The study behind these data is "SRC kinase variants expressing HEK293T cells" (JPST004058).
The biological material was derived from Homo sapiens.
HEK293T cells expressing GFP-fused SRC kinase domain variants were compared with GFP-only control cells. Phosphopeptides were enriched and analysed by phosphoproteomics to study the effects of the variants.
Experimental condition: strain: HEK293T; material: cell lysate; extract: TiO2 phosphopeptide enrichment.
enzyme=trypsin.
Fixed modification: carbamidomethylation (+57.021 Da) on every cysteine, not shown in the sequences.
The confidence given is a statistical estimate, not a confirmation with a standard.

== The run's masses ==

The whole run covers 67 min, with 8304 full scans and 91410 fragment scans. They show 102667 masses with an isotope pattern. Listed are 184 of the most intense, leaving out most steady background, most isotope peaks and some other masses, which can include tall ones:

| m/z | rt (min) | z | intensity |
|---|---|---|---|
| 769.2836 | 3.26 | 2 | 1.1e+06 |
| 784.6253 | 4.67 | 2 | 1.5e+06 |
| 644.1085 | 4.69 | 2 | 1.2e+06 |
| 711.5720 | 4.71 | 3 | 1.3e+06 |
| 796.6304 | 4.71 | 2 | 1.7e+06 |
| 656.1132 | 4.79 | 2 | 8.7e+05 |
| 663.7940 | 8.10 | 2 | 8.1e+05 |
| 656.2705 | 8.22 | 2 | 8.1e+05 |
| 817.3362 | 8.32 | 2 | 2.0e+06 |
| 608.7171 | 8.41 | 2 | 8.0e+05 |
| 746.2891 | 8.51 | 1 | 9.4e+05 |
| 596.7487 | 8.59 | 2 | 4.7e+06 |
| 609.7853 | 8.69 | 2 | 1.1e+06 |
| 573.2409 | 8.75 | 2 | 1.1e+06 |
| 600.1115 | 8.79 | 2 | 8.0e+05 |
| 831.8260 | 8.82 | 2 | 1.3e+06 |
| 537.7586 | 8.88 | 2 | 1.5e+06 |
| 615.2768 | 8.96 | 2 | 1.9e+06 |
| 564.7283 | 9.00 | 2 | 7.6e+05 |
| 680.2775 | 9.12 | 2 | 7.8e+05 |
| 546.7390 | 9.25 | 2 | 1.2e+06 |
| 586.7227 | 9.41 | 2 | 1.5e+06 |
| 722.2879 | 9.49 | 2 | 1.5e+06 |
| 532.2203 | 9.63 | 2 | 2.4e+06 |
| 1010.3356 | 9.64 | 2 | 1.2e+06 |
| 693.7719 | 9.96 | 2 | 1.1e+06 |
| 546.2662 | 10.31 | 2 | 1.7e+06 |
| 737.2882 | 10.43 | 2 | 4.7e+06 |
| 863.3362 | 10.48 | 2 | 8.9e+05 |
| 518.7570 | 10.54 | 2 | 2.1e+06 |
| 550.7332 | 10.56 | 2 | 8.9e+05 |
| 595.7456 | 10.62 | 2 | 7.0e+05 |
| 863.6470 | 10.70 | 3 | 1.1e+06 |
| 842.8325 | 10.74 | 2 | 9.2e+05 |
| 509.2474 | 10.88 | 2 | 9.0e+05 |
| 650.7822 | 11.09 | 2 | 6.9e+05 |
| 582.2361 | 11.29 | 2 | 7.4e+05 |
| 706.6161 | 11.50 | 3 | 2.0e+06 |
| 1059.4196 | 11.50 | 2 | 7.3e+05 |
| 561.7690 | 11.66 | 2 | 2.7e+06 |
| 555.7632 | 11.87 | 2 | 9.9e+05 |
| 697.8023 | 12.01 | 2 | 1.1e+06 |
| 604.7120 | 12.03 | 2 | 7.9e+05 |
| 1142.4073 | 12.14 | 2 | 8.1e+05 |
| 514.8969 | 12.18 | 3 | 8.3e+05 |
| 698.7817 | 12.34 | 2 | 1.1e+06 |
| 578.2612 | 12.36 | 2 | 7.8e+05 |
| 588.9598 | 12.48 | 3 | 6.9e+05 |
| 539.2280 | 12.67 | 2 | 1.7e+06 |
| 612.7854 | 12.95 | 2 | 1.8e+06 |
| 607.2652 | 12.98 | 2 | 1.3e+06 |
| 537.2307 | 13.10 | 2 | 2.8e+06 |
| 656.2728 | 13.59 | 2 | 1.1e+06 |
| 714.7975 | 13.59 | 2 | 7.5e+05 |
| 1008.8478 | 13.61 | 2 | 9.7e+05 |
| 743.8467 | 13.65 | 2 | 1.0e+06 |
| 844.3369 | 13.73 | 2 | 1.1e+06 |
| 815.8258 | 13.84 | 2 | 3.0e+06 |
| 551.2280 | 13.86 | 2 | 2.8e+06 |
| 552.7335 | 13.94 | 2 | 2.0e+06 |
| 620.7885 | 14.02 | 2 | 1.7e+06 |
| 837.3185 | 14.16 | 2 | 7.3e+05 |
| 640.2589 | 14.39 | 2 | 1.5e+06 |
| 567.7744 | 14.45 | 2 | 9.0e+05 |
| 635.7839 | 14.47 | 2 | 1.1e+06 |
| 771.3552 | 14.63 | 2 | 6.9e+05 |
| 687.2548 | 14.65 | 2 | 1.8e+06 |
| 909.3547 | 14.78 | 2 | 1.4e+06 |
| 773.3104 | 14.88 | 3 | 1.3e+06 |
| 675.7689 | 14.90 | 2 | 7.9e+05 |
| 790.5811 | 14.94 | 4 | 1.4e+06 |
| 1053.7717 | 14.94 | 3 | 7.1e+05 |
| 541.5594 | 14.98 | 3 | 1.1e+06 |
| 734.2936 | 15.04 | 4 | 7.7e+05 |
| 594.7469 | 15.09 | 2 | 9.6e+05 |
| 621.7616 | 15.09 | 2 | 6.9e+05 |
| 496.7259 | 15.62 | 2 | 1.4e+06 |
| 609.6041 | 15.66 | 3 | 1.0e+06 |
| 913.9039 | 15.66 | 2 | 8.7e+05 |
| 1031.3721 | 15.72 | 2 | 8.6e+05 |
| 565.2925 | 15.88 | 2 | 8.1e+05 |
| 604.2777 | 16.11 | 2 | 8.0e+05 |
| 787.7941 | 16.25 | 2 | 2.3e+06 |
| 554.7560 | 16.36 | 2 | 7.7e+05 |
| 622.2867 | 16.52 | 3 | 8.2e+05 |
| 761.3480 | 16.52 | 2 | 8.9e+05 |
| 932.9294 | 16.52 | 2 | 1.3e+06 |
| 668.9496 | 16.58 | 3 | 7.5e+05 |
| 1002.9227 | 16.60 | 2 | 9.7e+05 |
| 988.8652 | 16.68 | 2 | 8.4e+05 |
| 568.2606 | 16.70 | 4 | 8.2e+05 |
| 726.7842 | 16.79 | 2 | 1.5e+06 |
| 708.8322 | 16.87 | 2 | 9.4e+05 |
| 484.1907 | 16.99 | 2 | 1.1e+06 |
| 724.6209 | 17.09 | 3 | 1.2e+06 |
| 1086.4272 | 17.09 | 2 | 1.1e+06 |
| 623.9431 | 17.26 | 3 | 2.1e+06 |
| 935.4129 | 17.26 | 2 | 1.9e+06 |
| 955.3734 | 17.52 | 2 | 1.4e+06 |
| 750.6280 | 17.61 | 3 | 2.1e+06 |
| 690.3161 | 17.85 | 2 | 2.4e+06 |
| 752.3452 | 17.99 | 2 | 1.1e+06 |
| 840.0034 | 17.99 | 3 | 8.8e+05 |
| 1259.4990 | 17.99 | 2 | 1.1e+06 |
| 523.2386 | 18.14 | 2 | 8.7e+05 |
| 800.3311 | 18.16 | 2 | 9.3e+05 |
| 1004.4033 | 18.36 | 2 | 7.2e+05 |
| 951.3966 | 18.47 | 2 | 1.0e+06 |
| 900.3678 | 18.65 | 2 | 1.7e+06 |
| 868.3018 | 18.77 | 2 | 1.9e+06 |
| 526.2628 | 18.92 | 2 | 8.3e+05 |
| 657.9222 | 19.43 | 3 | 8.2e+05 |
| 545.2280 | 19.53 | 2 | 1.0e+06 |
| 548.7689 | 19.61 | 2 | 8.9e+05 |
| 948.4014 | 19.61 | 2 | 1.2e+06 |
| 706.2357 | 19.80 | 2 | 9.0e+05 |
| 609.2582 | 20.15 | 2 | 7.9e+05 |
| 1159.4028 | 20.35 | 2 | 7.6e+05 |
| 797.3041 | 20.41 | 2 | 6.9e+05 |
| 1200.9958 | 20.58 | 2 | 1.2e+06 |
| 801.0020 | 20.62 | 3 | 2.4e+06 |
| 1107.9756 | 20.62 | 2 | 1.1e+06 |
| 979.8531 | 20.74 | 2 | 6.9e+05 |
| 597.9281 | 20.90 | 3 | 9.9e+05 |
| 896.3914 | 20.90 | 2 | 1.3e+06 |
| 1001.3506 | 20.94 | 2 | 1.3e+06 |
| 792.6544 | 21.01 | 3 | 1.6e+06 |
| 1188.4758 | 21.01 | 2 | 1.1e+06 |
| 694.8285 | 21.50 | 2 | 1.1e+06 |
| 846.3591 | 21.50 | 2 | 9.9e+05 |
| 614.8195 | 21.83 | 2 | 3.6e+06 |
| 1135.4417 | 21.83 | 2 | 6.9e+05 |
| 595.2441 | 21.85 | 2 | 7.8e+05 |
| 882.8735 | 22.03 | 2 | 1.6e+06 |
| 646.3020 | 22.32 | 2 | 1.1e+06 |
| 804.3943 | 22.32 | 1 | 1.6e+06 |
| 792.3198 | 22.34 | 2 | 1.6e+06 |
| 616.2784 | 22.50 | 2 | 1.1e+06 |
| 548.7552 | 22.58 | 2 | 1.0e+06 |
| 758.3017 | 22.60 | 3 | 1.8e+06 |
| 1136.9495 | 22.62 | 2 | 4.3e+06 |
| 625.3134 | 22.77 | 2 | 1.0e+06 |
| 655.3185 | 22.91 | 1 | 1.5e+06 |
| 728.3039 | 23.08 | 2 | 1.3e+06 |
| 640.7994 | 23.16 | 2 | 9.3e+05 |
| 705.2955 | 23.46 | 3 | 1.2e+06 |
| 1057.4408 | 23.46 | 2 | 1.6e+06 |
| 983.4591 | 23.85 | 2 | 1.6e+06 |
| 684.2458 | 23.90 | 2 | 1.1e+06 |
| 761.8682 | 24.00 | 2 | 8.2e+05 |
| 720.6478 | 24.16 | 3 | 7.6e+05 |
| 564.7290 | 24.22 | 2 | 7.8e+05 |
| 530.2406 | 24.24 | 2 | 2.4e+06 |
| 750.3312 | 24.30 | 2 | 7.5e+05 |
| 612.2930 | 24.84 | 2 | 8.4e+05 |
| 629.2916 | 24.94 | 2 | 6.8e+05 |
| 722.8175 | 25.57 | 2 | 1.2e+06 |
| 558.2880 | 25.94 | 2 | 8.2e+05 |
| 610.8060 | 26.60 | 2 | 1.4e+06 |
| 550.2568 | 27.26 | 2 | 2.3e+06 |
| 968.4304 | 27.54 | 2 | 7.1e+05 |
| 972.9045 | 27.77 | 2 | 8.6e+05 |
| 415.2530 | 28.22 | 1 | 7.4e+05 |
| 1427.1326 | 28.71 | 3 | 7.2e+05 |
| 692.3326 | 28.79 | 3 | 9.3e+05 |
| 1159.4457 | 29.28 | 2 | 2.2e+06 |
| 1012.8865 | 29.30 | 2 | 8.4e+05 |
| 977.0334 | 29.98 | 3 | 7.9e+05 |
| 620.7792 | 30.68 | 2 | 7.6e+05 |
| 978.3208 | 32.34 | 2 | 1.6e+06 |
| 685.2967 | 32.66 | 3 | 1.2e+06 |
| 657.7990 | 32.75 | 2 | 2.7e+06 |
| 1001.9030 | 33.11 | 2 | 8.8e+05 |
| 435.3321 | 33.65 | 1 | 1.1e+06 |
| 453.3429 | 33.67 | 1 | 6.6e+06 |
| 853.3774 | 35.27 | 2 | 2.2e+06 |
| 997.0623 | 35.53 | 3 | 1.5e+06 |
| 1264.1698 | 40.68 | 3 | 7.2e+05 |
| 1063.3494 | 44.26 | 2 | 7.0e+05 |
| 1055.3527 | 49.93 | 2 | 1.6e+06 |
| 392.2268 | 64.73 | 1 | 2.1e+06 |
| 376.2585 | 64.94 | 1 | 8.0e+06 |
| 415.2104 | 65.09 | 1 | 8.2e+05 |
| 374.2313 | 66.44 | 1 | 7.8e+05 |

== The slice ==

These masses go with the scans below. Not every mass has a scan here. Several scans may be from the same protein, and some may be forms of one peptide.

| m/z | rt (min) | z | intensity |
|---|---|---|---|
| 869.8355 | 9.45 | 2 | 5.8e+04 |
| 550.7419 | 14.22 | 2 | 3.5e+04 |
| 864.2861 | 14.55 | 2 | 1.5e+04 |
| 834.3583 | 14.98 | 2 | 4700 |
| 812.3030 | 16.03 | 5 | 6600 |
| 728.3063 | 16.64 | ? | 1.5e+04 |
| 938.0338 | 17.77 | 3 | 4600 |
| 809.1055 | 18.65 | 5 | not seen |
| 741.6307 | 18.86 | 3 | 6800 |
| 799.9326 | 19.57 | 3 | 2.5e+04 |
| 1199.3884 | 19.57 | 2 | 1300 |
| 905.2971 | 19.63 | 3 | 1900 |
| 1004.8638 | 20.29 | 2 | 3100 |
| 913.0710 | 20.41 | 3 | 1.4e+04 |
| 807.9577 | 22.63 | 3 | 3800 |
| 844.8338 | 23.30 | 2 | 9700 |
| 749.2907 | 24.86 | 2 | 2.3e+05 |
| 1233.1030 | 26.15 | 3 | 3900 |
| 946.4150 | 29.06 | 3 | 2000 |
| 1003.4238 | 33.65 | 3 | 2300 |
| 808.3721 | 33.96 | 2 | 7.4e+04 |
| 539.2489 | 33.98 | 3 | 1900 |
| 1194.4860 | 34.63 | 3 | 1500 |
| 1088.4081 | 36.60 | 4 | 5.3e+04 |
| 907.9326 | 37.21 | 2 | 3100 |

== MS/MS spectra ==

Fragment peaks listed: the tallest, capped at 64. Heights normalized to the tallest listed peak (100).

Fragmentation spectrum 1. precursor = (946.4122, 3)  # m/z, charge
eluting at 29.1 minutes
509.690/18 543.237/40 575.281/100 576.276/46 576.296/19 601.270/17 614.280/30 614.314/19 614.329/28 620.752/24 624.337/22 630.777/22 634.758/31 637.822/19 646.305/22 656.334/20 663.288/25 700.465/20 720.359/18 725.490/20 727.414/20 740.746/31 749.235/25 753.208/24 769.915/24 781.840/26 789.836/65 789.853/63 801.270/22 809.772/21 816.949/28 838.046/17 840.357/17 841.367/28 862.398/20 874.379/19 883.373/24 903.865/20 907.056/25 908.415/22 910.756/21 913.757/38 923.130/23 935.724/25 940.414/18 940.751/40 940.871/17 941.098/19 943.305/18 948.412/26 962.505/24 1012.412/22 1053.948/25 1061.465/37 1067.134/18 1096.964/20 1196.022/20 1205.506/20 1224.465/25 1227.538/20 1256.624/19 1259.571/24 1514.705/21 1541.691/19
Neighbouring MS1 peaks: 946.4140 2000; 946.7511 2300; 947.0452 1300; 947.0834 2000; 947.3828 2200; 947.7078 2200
Labelled peaks:
y5 575.281
y6 +A 646.305
y12^2 634.758
y16^2 789.836
y17^2 +T 840.357
y21^2 1012.412
b12 1259.571
y13-H3PO4 1227.538
y13-H3PO4^2 614.280
y24-H2O^2 1196.022
prec-H3PO4^3 913.757
prec-H2O^3 940.414
prec-NH3^3 940.751
internal PDASAT 543.237
Assignment: SIVECQPDASATPGVGTADS[+79.9663]PAAPTDSR, 45%; alternatively SIVECQPDASATPGVGT[+79.9663]ADSPAAPTDSR, 10%
Source protein: Treslin (TICRR, Q7Z2Z1), if the peptide is right

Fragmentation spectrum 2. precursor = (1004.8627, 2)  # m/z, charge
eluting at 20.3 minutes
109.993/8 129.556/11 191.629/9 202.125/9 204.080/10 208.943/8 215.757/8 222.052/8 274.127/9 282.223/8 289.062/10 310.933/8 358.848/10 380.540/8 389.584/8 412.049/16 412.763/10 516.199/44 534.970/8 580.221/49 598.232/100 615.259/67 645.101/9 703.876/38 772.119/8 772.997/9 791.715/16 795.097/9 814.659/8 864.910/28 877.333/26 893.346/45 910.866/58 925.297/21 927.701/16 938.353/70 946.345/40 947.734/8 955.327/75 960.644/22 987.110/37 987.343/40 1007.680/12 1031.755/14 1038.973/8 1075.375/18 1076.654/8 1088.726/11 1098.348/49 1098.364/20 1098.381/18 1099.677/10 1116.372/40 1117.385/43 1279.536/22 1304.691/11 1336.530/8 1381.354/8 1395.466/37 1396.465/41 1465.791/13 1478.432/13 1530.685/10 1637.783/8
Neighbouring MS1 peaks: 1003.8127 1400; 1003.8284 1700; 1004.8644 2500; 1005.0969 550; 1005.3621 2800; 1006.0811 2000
Labelled peaks:
y7 987.343
y8 +E 1116.372
b4 516.199
b5 +V 615.259
b7 +DY 893.346
y8-H2O 1098.364
b5-NH3 598.232
y8 M+1 1117.385
Assignment: QEEEVDYES[+79.9663]EEEEER, 45%; alternatively QEEEVDY[+79.9663]ESEEEEER, 40%
Source protein: DNA-directed RNA polymerase I subunit RPA1 (POLR1A, O95602)

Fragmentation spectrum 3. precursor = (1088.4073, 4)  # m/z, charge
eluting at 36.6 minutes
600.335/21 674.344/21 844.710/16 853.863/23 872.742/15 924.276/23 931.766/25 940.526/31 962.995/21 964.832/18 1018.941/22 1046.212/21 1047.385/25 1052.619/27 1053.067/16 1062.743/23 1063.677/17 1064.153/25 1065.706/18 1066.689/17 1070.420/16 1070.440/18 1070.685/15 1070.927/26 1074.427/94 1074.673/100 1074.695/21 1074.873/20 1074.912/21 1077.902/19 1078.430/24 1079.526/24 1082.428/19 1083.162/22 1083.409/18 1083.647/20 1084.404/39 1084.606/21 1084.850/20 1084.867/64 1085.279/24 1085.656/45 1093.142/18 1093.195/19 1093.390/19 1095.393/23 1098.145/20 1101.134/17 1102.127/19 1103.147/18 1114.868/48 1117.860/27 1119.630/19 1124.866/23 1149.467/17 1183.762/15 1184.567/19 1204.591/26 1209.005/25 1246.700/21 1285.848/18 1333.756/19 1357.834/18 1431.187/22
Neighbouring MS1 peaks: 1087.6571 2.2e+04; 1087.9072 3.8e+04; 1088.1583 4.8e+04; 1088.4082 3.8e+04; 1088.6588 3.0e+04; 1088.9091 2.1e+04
Labelled peaks: no ion series assigned
Assignment: not identified

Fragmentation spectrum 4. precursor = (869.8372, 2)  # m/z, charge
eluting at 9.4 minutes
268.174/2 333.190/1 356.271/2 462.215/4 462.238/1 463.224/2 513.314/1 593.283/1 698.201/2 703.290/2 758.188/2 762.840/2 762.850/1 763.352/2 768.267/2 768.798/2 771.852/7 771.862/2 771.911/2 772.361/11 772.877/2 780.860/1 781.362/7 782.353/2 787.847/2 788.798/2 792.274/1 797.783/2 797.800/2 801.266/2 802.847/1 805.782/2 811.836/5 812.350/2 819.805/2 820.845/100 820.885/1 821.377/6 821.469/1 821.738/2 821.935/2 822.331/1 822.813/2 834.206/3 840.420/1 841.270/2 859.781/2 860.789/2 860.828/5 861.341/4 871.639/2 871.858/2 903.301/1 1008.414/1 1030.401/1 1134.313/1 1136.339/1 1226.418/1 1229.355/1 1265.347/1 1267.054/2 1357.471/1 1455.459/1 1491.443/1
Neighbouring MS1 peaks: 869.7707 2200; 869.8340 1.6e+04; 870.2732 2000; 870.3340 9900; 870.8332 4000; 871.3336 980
Labelled peaks:
y3 +WEK 462.238
y6 +GS[+79.9663]D 801.266
prec-H3PO4^2 820.845
prec-H2O^2 860.828
Assignment: SMVTEEFNGS[+79.9663]DWEK, 40%; alternatively SMVT[+79.9663]EEFNGSDWEK, 10%; alternatively S[+79.9663]MVTEEFNGSDWEK, 5%
Source protein: Centromere protein V (CENPV, Q7Z7K6), if the peptide is right

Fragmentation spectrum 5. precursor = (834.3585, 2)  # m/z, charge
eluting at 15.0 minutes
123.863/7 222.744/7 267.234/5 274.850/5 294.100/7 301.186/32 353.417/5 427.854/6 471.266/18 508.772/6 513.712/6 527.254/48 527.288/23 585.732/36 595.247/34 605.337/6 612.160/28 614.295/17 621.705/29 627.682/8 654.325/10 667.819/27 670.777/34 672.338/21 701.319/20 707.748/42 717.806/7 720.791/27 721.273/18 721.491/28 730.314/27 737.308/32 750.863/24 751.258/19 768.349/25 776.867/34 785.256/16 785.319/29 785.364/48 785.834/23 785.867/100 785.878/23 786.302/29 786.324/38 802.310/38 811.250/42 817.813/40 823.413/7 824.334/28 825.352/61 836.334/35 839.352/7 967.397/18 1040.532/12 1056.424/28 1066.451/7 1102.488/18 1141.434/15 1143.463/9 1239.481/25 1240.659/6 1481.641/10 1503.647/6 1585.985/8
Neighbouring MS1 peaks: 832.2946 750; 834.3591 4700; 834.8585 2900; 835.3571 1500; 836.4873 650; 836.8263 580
Labelled peaks:
y3 +GPK 301.186
y7 672.338
y10 +S[+79.9663]GA 967.397
y12 +SS 1141.434
b6 527.254
b7 +S 614.295
b8 +S 701.319
b14 1239.481
y7-H2O 654.325
prec-H3PO4^2 785.364
prec-H2O^2 825.352
Assignment: NQGGGLSSS[+79.9663]GAGEGQGPK, 65%; alternatively NQGGGLSS[+79.9663]SGAGEGQGPK, 20%
Source protein: Bifunctional glutamate/proline--tRNA ligase (EPRS1, P07814)

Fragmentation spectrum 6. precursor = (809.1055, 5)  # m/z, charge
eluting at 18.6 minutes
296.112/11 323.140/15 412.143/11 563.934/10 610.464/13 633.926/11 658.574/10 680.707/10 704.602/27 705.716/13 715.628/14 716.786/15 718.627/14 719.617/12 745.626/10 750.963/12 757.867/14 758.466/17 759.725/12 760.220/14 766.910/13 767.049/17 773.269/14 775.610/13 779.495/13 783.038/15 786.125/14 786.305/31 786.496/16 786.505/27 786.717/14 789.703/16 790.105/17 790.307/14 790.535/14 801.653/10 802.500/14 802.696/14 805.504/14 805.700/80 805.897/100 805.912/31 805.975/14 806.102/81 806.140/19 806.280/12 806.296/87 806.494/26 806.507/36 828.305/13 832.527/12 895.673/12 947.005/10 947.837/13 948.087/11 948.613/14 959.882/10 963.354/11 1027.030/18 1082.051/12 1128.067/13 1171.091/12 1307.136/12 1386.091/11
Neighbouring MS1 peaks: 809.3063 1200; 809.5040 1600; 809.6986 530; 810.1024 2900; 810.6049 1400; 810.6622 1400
Labelled peaks:
y13^2 828.305
y19^3 773.269
y31^5 757.867
y16-H3PO4^2 959.882
prec-H2O^5 805.504
prec-NH3^5 805.700
prec-NH3^5 M+1 805.897
prec-NH3^5 M+2 806.102
prec-NH3^5 M+3 806.296
Assignment: QKPES[+79.9663]DDDSDRENKGEDTEMQNDSFHSDS[+79.9663]HMDR, 15%; alternatively QKPES[+79.9663]DDDSDRENKGEDTEMQNDSFHS[+79.9663]DSHMDR, 10%; alternatively QKPESDDDS[+79.9663]DRENKGEDTEMQNDSFHSDS[+79.9663]HMDR, 10%; alternatively QKPES[+79.9663]DDDSDRENKGEDTEMQNDS[+79.9663]FHSDSHMDR, 5%
Source protein: Protein IWS1 homolog (IWS1, Q96ST2), if the peptide is right

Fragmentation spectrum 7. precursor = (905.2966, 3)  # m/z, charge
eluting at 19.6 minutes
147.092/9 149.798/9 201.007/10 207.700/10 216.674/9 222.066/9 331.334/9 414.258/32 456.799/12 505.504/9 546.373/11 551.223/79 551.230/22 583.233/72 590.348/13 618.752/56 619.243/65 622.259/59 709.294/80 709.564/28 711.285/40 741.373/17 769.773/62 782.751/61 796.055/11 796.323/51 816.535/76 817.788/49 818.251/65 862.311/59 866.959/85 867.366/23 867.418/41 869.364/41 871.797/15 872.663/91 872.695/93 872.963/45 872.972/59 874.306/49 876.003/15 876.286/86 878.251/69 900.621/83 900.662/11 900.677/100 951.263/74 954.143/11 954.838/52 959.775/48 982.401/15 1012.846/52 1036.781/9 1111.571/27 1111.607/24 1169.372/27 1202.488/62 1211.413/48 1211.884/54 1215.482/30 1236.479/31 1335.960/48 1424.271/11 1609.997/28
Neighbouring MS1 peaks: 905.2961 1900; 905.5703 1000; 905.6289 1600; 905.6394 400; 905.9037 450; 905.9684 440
Labelled peaks:
y4 551.223
y5 +A 622.259
y6 +S 709.294
y7 +S 796.323
y8 +A 867.366
y9 +D 982.401
y14^2 782.751
b16^2 959.775
y11-H3PO4^2 583.233
y12-H3PO4 1236.479
y12-H3PO4^2 618.752
b16-NH3^2 951.263
Assignment: YES[+79.9663]YGMHSDDDANS[+79.9663]DASSACSER, 40%; alternatively YESY[+79.9663]GMHSDDDANS[+79.9663]DASSACSER, 25%; alternatively YESYGMHS[+79.9663]DDDANS[+79.9663]DASSACSER, 15%
Source protein: CLIP-associating protein 2 (CLASP2, O75122), if the peptide is right

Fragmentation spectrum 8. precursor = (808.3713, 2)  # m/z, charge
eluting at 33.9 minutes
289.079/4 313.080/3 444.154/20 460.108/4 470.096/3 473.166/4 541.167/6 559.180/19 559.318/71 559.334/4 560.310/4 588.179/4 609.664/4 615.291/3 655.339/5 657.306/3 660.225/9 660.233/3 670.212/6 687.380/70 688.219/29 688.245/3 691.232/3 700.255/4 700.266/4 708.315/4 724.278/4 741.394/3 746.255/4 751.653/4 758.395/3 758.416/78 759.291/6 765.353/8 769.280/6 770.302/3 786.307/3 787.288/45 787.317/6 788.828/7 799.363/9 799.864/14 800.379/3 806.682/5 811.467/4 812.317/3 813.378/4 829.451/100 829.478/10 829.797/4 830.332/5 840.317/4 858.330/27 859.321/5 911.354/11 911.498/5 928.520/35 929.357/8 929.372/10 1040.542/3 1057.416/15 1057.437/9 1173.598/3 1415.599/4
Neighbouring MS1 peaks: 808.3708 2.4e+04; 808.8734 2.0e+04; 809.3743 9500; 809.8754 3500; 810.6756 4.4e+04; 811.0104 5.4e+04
Labelled peaks:
y5 559.318
y6 +Q 687.380
y7 +A 758.416
y8 +A 829.451
y9 +V 928.520
y12 +Y[+79.9663]DE 1415.599
y12^2 708.315
b3 +SLY[+79.9663] 444.154
b4 +D 559.180
b5 +E 688.219
b6 +V 787.288
b7 +A 858.330
b8 +A 929.372
b9 +Q 1057.416
y7-NH3 741.394
y9-NH3 911.498
y10-NH3 1040.542
b4-H2O 541.167
b5-H2O 670.212
b6-H2O 769.280
b7-H2O 840.317
b8-H2O 911.354
a5 660.225
a6 759.291
a7 830.332
prec-H2O^2 799.363
prec-NH3^2 799.864
Assignment: SLY[+79.9663]DEVAAQGEVVR, 99%
Source protein: Bifunctional glutamate/proline--tRNA ligase (EPRS1, P07814)

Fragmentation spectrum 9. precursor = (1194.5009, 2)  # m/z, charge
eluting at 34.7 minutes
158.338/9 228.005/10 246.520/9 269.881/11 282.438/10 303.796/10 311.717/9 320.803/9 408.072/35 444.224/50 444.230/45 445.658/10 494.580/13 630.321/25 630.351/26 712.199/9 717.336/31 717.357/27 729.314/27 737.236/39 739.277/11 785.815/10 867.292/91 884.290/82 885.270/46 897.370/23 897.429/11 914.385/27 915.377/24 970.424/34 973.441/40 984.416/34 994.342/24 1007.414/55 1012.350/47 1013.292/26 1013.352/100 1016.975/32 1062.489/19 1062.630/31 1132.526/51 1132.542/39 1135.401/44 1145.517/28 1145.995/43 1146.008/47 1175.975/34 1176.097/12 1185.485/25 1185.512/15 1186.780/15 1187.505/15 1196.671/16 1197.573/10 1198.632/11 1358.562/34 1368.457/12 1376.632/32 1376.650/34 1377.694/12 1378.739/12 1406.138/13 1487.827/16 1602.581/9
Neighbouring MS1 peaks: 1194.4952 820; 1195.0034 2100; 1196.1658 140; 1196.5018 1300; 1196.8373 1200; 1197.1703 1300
Labelled peaks:
y4 444.224
y6 +SV 630.321
y7 +S 717.357
y11 1132.526
y13 +PF 1376.650
b7 884.290
b8 +Q 1012.350
b6-H2O 737.236
b8-H3PO4 914.385
b8-H2O 994.342
prec-H3PO4^2 1145.517
prec-H2O^2 1185.485
Assignment: EESS[+79.9663]ELEQPFAQDTSSVGPDR, 60%; alternatively EES[+79.9663]SELEQPFAQDTSSVGPDR, 30%
Source protein: Scaffold attachment factor B1 (SAFB, Q15424) (or a close relative)

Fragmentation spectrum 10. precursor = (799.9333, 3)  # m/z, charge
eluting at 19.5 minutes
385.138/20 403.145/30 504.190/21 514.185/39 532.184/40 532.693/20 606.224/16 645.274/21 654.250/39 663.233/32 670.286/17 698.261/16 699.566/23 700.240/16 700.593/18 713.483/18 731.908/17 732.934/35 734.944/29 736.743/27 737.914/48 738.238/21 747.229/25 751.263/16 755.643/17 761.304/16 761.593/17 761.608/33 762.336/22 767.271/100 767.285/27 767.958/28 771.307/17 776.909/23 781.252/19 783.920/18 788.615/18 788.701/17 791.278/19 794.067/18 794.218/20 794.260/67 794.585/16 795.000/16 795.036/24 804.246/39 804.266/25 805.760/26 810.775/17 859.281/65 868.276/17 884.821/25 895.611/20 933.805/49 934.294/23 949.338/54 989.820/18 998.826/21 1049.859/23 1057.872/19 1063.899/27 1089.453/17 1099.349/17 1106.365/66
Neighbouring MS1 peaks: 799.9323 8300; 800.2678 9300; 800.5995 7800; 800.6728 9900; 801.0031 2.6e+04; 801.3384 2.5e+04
Labelled peaks:
y5 645.274
y8^2 +HS[+79.9663]D 532.693
y9^2 +F 606.224
y11^2 +DS[+79.9663] 747.229
y12^2 +N 804.246
y13^2 +Q 868.276
y14^2 +M 933.805
y16^3 +TE 699.566
y17^2 +D 1106.365
b4 403.145
b5 +E 532.184
b6 +M 663.233
b7 +Q 791.278
y11-H2O^2 738.238
y13-H2O^2 859.281
y14-H3PO4^2 884.821
y15-H3PO4^2 949.338
y15-NH3^2 989.820
b4-H2O 385.138
b5-H2O 514.185
a5 504.190
prec-H3PO4^3 767.271
prec-NH3^3 794.260
Assignment: GEDTEMQNDS[+79.9663]FHS[+79.9663]DSHMDR, 90%; alternatively GEDTEMQNDSFHS[+79.9663]DS[+79.9663]HMDR, 5%
Source protein: Protein IWS1 homolog (IWS1, Q96ST2)

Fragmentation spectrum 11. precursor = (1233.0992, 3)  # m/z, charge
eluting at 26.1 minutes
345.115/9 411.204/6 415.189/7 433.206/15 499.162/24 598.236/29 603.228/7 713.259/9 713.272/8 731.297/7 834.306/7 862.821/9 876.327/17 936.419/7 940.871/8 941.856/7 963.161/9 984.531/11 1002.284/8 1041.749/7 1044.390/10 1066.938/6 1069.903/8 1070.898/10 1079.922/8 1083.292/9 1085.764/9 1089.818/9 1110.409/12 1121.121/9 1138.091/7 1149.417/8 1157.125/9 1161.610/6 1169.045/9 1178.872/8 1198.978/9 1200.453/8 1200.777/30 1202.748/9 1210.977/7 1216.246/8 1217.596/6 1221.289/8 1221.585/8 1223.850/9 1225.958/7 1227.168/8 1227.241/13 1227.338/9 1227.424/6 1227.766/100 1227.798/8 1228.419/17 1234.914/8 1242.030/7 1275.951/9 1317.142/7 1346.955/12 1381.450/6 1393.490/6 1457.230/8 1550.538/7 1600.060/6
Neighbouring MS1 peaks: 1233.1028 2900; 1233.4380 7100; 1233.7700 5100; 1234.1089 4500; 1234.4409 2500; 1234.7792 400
Labelled peaks:
y3 +EER 433.206
y14^2 862.821
y15^2 +R 940.871
y17^2 +EE 1069.903
y21^2 1346.955
y24^2 +DYE 1550.538
y25^2 +V 1600.060
b4 499.162
b5 +V 598.236
b6 +D 713.259
b7 +Y 876.327
b22^2 1381.450
y3-H2O 415.189
y9-NH3 1149.417
prec-H3PO4^3 1200.453
prec-NH3^3 1227.424
prec-H3PO4^3 M+1 1200.777
Assignment: [-17.0265]-QEEEVDYES[+79.9663]EEEEEREGEENDDEDMQEER, 75%; alternatively [-17.0265]-QEEEVDY[+79.9663]ESEEEEEREGEENDDEDMQEER, 10%
Source protein: DNA-directed RNA polymerase I subunit RPA1 (POLR1A, O95602)

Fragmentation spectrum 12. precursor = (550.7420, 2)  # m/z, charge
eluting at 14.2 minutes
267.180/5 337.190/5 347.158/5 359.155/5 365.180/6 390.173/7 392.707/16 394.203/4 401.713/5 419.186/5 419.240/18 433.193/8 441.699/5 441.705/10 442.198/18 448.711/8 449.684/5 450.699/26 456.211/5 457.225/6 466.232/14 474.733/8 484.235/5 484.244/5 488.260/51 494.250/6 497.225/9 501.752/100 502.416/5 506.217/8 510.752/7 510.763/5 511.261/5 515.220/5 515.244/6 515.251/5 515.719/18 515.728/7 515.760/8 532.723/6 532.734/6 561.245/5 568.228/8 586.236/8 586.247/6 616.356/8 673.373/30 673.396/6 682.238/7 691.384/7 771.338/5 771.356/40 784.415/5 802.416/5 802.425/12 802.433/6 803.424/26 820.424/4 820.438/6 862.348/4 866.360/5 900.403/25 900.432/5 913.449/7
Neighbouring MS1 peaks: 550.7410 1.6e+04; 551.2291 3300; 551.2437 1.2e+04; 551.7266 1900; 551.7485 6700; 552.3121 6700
Labelled peaks:
y3 +PFR 419.240
y4 +S[+79.9663] 586.236
y6 +GK 771.356
y7 +E 900.403
y7^2 450.699
y8^2 +E 515.220
b5 515.244
b6 +S[+79.9663] 682.238
y4-H3PO4 488.260
y4-H2O 568.228
y5-H3PO4 616.356
y6-H3PO4 673.373
y6-H3PO4^2 337.190
y7-H3PO4 802.425
y7-H3PO4^2 401.713
y7-H2O^2 441.699
y7-NH3^2 442.198
y8-H3PO4^2 466.232
y8-H2O^2 506.217
prec-H3PO4^2 501.752
Assignment: AEEGKS[+79.9663]PFR, 99%
Source protein: Zinc finger protein 609 (ZNF609, O15014)

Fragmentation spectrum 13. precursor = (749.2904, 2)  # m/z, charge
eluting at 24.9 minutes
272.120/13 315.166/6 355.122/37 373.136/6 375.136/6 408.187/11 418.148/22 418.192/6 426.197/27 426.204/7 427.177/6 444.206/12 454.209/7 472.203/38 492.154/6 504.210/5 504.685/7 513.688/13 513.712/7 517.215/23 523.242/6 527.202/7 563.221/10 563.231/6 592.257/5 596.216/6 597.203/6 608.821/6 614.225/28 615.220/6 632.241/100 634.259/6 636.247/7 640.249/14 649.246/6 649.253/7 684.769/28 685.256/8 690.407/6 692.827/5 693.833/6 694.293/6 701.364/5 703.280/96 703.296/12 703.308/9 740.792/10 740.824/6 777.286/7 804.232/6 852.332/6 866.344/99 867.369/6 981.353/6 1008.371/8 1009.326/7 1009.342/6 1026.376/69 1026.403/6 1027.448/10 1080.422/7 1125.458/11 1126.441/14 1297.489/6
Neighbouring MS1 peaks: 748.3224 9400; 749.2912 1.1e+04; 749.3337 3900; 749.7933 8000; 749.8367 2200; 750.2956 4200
Labelled peaks:
y2 +Y[+79.9663]R 418.148
y3 +V 517.215
y5 +AD 703.280
y7 +CY 1026.376
y7^2 513.688
y8 +V 1125.458
y8^2 563.221
y10 +GD 1297.489
y10^2 649.253
y11^2 +A 684.769
b4 373.136
b5 +V 472.203
b6 +C 632.241
b8 +YA 866.344
b9 +D 981.353
b10 +V 1080.422
y4-NH3 615.220
y7-H2O 1008.371
y7-NH3 1009.342
y7-H2O^2 504.685
y10-H2O^2 640.249
b4-H2O 355.122
b6-H2O 614.225
b7-H2O 777.286
a5 444.206
internal DVC 375.136
Assignment: EAGDVCYADVY[+79.9663]R, 99%
Source protein: Serine/arginine-rich splicing factor 1 (SRSF1, Q07955)

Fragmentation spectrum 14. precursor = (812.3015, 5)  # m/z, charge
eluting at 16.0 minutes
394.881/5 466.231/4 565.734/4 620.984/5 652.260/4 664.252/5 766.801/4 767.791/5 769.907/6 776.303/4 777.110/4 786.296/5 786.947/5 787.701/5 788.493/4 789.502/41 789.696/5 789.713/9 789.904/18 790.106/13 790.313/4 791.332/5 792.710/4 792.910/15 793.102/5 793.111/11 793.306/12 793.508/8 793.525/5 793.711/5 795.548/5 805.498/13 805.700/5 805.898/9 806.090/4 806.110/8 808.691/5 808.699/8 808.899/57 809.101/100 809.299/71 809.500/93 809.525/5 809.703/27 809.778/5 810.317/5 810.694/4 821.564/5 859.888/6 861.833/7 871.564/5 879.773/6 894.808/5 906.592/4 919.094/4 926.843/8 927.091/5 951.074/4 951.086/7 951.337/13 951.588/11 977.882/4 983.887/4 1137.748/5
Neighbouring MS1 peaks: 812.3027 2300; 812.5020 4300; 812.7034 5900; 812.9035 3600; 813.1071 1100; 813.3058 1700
Labelled peaks:
y6 776.303
y14^2 861.833
b16^3 664.252
b4-NH3 466.231
prec-H3PO4^5 792.710
prec-H2O^5 808.699
prec-NH3^5 808.899
prec-H3PO4^5 M+1 792.910
prec-H3PO4^5 M+2 793.111
prec-H3PO4^5 M+3 793.306
prec-NH3^5 M+1 809.101
prec-NH3^5 M+2 809.299
prec-NH3^5 M+3 809.500
Assignment: QKPES[+79.9663]DDDS[+79.9663]DRENKGEDTEMQNDSFHSDSHM[+15.9949]DR, 15%; alternatively QKPES[+79.9663]DDDSDRENKGEDTEMQNDSFHS[+79.9663]DSHM[+15.9949]DR, 10%; alternatively QKPES[+79.9663]DDDSDRENKGEDT[+79.9663]EMQNDSFHSDSHM[+15.9949]DR, 5%
Source protein: Protein IWS1 homolog (IWS1, Q96ST2), if the peptide is right

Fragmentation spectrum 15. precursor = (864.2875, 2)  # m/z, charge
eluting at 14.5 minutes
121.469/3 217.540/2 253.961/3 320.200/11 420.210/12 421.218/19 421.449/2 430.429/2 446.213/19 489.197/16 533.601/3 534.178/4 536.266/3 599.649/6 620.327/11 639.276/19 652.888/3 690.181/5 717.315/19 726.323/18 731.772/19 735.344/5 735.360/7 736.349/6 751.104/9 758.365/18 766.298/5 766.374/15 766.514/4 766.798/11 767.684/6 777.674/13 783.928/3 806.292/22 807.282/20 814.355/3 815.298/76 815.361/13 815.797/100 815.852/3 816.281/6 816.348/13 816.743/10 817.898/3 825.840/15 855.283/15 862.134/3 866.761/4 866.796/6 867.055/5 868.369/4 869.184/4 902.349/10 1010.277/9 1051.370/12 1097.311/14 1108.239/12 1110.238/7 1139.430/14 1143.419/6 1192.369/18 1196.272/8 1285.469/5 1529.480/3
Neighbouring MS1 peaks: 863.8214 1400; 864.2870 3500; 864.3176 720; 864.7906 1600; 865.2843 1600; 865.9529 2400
Labelled peaks:
y4 420.210
y6 +SI 620.327
y7 +D 735.344
y8 +S[+79.9663] 902.349
b8 1108.239
y11-H3PO4 1143.419
b4-H3PO4 446.213
b8-H3PO4 1010.277
b9-H3PO4 1097.311
prec-H3PO4^2 815.298
prec-H2O^2 855.283
prec-H3PO4^2 M+1 815.797
Assignment: RYS[+79.9663]GS[+79.9663]DS[+79.9663]DSISEGK, 45%; alternatively RY[+79.9663]SGS[+79.9663]DS[+79.9663]DSISEGK, 10%
Source protein: Chromodomain-helicase-DNA-binding protein 1 (CHD1, O14646), if the peptide is right

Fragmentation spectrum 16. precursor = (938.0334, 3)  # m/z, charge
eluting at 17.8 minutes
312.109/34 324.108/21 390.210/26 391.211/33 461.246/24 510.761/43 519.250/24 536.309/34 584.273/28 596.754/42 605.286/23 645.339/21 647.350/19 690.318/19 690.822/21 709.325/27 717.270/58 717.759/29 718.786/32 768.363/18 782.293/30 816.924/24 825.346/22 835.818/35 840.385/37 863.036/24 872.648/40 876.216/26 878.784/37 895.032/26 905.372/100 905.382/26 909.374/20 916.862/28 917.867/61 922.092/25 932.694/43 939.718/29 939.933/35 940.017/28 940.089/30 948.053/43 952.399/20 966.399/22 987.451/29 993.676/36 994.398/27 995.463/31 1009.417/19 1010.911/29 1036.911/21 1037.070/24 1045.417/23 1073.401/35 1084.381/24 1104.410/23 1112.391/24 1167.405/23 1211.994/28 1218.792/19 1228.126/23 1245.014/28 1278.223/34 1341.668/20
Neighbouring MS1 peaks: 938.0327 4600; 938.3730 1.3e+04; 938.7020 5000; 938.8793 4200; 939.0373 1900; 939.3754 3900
Labelled peaks:
y3 +SQR 390.210
y4 +A 461.246
y6 +PS 645.339
y8 +PS[+79.9663] 909.374
y9 +G 966.399
y14^2 782.293
y17^2 +PTA 916.862
y20^2 +HGT[+79.9663] 1104.410
y23^2 +PAL 1245.014
b2 +RS[+79.9663] 324.108
b5 +PAL 605.286
b19^2 1084.381
b21-H2O^2 1167.405
prec-H3PO4^3 905.372
Assignment: RS[+79.9663]PALHGT[+79.9663]PTAGCGS[+79.9663]RGPS[+79.9663]PSASQR, 70%; alternatively RS[+79.9663]PALHGT[+79.9663]PTAGCGS[+79.9663]RGPSPS[+79.9663]ASQR, 5%
Source protein: Structure-specific endonuclease subunit SLX4 (SLX4, Q8IY92), if the peptide is right

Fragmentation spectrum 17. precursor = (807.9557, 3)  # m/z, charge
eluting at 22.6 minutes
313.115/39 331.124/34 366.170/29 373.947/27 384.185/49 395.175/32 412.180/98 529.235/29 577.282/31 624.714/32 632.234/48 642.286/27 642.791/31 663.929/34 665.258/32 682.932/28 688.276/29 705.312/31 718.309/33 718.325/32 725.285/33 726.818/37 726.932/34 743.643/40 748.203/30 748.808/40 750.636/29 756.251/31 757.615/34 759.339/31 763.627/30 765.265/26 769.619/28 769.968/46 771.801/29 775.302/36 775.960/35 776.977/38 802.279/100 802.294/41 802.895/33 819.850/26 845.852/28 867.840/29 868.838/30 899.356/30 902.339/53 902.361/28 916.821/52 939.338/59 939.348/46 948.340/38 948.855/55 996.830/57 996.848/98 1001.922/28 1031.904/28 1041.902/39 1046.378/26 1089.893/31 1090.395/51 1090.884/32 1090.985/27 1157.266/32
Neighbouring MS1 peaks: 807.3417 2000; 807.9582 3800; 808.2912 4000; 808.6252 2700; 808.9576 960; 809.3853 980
Labelled peaks:
y12^2 725.285
y15^2 +S[+79.9663]DT 916.821
y16^2 +C 996.830
y17^2 +V 1046.378
y18^2 +S 1089.893
y18^3 726.932
b3 +ENS 331.124
y13-H3PO4^2 726.818
y15-H3PO4^2 867.840
b3-H2O 313.115
b4-H2O 412.180
prec-H3PO4^3 775.302
prec-NH3^3 802.279
y18^2 M+1 1090.395
Assignment: ENSVCS[+79.9663]DTS[+79.9663]ESSAAEFDDRR, 45%; alternatively ENSVCS[+79.9663]DTSES[+79.9663]SAAEFDDRR, 20%; alternatively ENSVCS[+79.9663]DTSESS[+79.9663]AAEFDDRR, 15%
Source protein: Unconventional prefoldin RPB5 interactor 1 (URI1, O94763), if the peptide is right

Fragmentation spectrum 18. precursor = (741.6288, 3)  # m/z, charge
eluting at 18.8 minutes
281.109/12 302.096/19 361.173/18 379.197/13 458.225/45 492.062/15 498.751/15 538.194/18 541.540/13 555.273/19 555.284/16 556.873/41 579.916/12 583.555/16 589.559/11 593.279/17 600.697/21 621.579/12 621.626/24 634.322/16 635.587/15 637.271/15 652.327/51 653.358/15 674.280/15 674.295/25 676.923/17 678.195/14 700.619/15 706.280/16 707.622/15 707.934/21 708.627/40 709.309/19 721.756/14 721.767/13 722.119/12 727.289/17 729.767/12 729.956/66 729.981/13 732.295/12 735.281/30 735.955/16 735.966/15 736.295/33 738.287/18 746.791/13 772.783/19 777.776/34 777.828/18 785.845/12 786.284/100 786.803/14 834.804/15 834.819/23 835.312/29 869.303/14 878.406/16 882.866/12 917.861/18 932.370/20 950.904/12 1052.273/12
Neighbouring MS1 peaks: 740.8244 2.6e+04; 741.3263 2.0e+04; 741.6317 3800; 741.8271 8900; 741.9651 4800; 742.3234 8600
Labelled peaks:
y4 361.173
y5 +P 458.225
y6 +P 555.273
y7 +P 652.327
b7 727.289
b13^2 721.767
b14^2 +E 786.284
b15^2 +P 834.804
y7-H2O 634.322
b14-NH3^2 777.776
b17-H3PO4^2 882.866
prec-NH3^3 735.955
internal PPPS 379.197
prec-NH3^3 M+1 736.295
b15^2 M+1 835.312
Assignment: DHMNASAQGHS[+79.9663]PEEPPPPSSA, 80%; alternatively DHMNAS[+79.9663]AQGHSPEEPPPPSSA, 5%
Source protein: BLOC-1-related complex subunit 8 (BORCS8, Q96FH0)

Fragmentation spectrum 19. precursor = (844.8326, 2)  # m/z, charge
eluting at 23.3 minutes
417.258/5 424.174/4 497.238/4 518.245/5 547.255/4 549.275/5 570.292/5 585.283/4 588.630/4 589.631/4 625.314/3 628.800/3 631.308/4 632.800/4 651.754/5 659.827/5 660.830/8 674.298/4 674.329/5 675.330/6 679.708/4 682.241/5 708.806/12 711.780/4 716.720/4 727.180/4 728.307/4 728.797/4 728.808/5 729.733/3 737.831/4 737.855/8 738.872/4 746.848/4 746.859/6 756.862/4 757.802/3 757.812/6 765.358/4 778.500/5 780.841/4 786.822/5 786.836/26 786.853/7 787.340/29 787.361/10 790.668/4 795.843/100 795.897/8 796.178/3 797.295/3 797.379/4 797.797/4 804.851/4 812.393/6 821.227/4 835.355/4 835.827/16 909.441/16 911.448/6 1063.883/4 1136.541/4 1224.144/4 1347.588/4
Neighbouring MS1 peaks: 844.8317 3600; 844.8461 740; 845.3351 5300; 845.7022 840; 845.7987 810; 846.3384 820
Labelled peaks:
y5 675.330
y6 +H 812.393
y7 +P 909.441
y11 1347.588
y11^2 674.298
y12^2 +S[+79.9663] 757.802
y10-H3PO4 1136.541
y11-H3PO4^2 625.314
y12-H3PO4^2 708.806
b7-H3PO4 682.241
prec-H3PO4^2 795.843
prec-H2O^2 835.827
Assignment: SSS[+79.9663]LGST[+79.9663]PHEELER, 50%; alternatively SSS[+79.9663]LGS[+79.9663]TPHEELER, 35%
Source protein: Eukaryotic translation initiation factor 4E transporter (EIF4ENIF1, Q9NRA8)

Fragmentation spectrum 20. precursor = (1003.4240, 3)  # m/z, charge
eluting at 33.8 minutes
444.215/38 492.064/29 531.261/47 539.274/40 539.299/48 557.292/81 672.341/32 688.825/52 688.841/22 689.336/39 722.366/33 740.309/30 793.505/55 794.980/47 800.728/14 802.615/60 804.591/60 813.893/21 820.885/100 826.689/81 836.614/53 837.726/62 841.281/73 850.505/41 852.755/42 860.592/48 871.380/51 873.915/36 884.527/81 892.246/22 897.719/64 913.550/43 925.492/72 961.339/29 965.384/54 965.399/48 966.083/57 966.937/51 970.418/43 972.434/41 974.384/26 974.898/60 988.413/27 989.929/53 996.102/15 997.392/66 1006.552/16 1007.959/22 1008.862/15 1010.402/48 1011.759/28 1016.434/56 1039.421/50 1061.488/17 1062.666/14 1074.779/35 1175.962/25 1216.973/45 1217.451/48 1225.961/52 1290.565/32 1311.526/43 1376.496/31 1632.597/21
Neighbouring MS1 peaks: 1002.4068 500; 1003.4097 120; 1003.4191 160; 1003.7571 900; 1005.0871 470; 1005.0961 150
Labelled peaks:
y4 444.215
y10 1061.488
y13^2 +PFA 688.825
y16^2 +LEQ 873.915
b13 1632.597
b16^2 +PFA 974.384
b23^2 1311.526
b16-H2O^2 965.384
Assignment: S[+79.9663]EPVKEES[+79.9663]SELEQPFAQDTSSVGPDR, 25%; alternatively S[+79.9663]EPVKEESS[+79.9663]ELEQPFAQDTSSVGPDR, 25%; alternatively SEPVKEES[+79.9663]S[+79.9663]ELEQPFAQDTSSVGPDR, 10%
Source protein: Scaffold attachment factor B1 (SAFB, Q15424) (or a close relative), if the peptide is right

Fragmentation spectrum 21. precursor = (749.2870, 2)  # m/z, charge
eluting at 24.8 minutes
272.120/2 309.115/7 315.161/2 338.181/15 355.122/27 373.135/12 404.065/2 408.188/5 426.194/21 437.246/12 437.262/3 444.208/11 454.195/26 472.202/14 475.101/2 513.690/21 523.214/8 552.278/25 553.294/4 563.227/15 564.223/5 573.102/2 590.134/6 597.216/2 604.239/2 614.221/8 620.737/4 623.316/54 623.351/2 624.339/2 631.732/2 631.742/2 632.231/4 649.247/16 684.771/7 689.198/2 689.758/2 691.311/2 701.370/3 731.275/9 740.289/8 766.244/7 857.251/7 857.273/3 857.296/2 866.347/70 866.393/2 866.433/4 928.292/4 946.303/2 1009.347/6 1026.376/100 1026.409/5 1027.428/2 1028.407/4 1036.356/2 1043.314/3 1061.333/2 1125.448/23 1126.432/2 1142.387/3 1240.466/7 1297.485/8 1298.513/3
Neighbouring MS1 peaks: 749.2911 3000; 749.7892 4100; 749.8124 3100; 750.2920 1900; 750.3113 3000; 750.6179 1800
Same precursor as scan 13 and at about the same time. A modification may sit on another residue here, which would move the fragments between the two sites. Shared peaks include scan 13's b6, y7, y7^2, y8, y8^2, y10, y10^2 and y11^2.
Labelled peaks:
y2 +YR 338.181
y3 +V 437.246
y4 +D 552.278
y5 +A 623.316
y6 +Y[+79.9663] 866.347
y7 +C 1026.376
y7^2 513.690
y8 +V 1125.448
y8^2 563.227
y9 +D 1240.466
y9^2 620.737
y10 +G 1297.485
y10^2 649.247
y11^2 +A 684.771
b4 373.135
b5 +V 472.202
b6 +C 632.231
b8 +Y[+79.9663]A 946.303
b9 +D 1061.333
y7-NH3 1009.347
b4-H2O 355.122
b5-H2O 454.195
b6-H2O 614.221
b7-H2O 857.251
b8-H2O 928.292
b9-H2O 1043.314
b10-H2O 1142.387
a5 444.208
a6 604.239
prec-H2O^2 740.289
internal CY[+79.9663] 404.065
internal CY[+79.9663]A 475.101
internal CY[+79.9663]AD 590.134
Assignment: EAGDVCY[+79.9663]ADVYR, 99%
Source protein: Serine/arginine-rich splicing factor 1 (SRSF1, Q07955)

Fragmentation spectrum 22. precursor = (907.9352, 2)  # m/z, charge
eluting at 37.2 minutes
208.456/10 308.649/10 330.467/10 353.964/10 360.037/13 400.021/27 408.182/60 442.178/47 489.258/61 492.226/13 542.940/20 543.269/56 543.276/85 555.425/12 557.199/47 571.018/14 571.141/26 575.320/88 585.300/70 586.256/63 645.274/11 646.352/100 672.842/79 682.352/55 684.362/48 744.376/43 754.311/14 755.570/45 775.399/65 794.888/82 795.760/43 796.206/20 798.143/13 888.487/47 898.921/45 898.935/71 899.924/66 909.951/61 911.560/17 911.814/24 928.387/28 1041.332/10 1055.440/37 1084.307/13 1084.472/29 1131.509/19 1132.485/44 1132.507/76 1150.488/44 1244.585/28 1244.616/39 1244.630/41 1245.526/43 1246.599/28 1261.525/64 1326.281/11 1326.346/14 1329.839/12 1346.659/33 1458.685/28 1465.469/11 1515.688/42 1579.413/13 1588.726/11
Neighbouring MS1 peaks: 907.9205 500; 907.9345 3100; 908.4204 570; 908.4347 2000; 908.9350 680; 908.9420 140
Labelled peaks:
y6 575.320
y7 +A 646.352
y8 +E 775.399
y9 +I 888.487
y10 +Y[+79.9663] 1131.509
y11 +I 1244.585
y13 +DV 1458.685
y14 +G 1515.688
b7 684.362
prec-H2O^2 898.921
internal Y[+79.9663]IEA 557.199
Assignment: VEAGDVIY[+79.9663]IEANSGAVK, 99%
Source protein: RuvB-like 1 (RUVBL1, Q9Y265)

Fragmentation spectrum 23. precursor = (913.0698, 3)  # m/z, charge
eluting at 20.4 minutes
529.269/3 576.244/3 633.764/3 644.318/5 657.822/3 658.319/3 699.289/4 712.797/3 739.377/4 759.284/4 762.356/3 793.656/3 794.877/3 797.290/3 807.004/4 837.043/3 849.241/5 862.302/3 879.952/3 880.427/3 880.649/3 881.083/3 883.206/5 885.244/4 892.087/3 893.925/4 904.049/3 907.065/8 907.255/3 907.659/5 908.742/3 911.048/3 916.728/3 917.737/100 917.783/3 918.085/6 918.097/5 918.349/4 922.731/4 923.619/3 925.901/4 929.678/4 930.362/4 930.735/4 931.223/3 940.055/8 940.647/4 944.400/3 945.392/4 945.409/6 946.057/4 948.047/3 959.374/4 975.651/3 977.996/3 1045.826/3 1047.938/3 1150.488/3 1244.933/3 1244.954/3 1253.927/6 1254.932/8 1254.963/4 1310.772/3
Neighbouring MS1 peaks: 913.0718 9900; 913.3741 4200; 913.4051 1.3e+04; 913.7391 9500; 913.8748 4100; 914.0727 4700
Labelled peaks:
y6 644.318
prec-H2O^3 907.065
Assignment: RKSEDGTPAEDGTPAATGGS[+79.9663]QPPSMGR, 20%; alternatively RKSEDGT[+79.9663]PAEDGTPAATGGSQPPSMGR, 15%; alternatively RKS[+79.9663]EDGTPAEDGTPAATGGSQPPSMGR, 10%; alternatively RKSEDGTPAEDGT[+79.9663]PAATGGSQPPSMGR, 5%
Source protein: Myb-binding protein 1A (MYBBP1A, Q9BQG0), if the peptide is right

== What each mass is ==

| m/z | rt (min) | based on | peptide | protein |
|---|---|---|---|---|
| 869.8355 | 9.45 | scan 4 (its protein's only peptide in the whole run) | SMVTEEFNGS[+79.9663]DWEK (only a guess) | CENPV, if the peptide is right (rests on one peptide) |
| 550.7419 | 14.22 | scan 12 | AEEGKS[+79.9663]PFR | ZNF609 |
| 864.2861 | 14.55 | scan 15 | RYS[+79.9663]GS[+79.9663]DS[+79.9663]DSISEGK (only a guess) | CHD1, if the peptide is right |
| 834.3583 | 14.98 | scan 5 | NQGGGLSSS[+79.9663]GAGEGQGPK (site uncertain) | EPRS1 |
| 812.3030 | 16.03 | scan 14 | QKPES[+79.9663]DDDS[+79.9663]DRENKGEDTEMQNDSFHSDSHM[+15.9949]DR (only a guess) | IWS1, if the peptide is right |
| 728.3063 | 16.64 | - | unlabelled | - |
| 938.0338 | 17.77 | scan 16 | RS[+79.9663]PALHGT[+79.9663]PTAGCGS[+79.9663]RGPS[+79.9663]PSASQR (uncertain) | SLX4, if the peptide is right |
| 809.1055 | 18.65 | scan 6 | QKPES[+79.9663]DDDSDRENKGEDTEMQNDSFHSDS[+79.9663]HMDR (only a guess) | IWS1, if the peptide is right |
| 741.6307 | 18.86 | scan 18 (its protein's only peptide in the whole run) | DHMNASAQGHS[+79.9663]PEEPPPPSSA (site uncertain) | BORCS8 (rests on one peptide) |
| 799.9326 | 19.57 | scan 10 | GEDTEMQNDS[+79.9663]FHS[+79.9663]DSHMDR (site uncertain) | IWS1 |
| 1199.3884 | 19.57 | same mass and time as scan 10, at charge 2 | GEDTEMQNDS[+79.9663]FHS[+79.9663]DSHMDR (site uncertain) | IWS1 |
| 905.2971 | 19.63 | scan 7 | YES[+79.9663]YGMHSDDDANS[+79.9663]DASSACSER (only a guess) | CLASP2, if the peptide is right |
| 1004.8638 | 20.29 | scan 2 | QEEEVDYES[+79.9663]EEEEER (site uncertain) | POLR1A |
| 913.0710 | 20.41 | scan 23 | RKSEDGTPAEDGTPAATGGS[+79.9663]QPPSMGR (only a guess) | MYBBP1A, if the peptide is right |
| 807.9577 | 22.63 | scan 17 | ENSVCS[+79.9663]DTS[+79.9663]ESSAAEFDDRR (only a guess) | URI1, if the peptide is right |
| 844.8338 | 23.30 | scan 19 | SSS[+79.9663]LGST[+79.9663]PHEELER (site uncertain) | EIF4ENIF1 |
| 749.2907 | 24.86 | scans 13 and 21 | EAGDVCY[+79.9663]ADVYR | SRSF1 |
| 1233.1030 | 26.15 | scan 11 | [-17.0265]-QEEEVDYES[+79.9663]EEEEEREGEENDDEDMQEER (site uncertain) | POLR1A |
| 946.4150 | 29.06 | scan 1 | SIVECQPDASATPGVGTADS[+79.9663]PAAPTDSR (only a guess) | TICRR, if the peptide is right |
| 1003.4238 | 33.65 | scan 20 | S[+79.9663]EPVKEES[+79.9663]SELEQPFAQDTSSVGPDR (only a guess) | SAFB (or a close relative), if the peptide is right |
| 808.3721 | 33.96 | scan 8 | SLY[+79.9663]DEVAAQGEVVR | EPRS1 |
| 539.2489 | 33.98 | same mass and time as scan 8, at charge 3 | SLY[+79.9663]DEVAAQGEVVR | EPRS1 |
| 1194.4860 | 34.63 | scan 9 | EESS[+79.9663]ELEQPFAQDTSSVGPDR (site uncertain) | SAFB (or a close relative) |
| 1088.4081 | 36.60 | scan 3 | unlabelled | - |
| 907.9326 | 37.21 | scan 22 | VEAGDVIY[+79.9663]IEANSGAVK | RUVBL1 |

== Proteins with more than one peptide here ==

- Scans 2 and 11: 2 peptides of DNA-directed RNA polymerase I subunit RPA1 (POLR1A, O95602). These scans cover residues 1421-1449 of its 1720 residues.
- Scans 5 and 8: 2 peptides of Bifunctional glutamate/proline--tRNA ligase (EPRS1, P07814). These scans cover residues 825-838 and 992-1009 of its 1512 residues.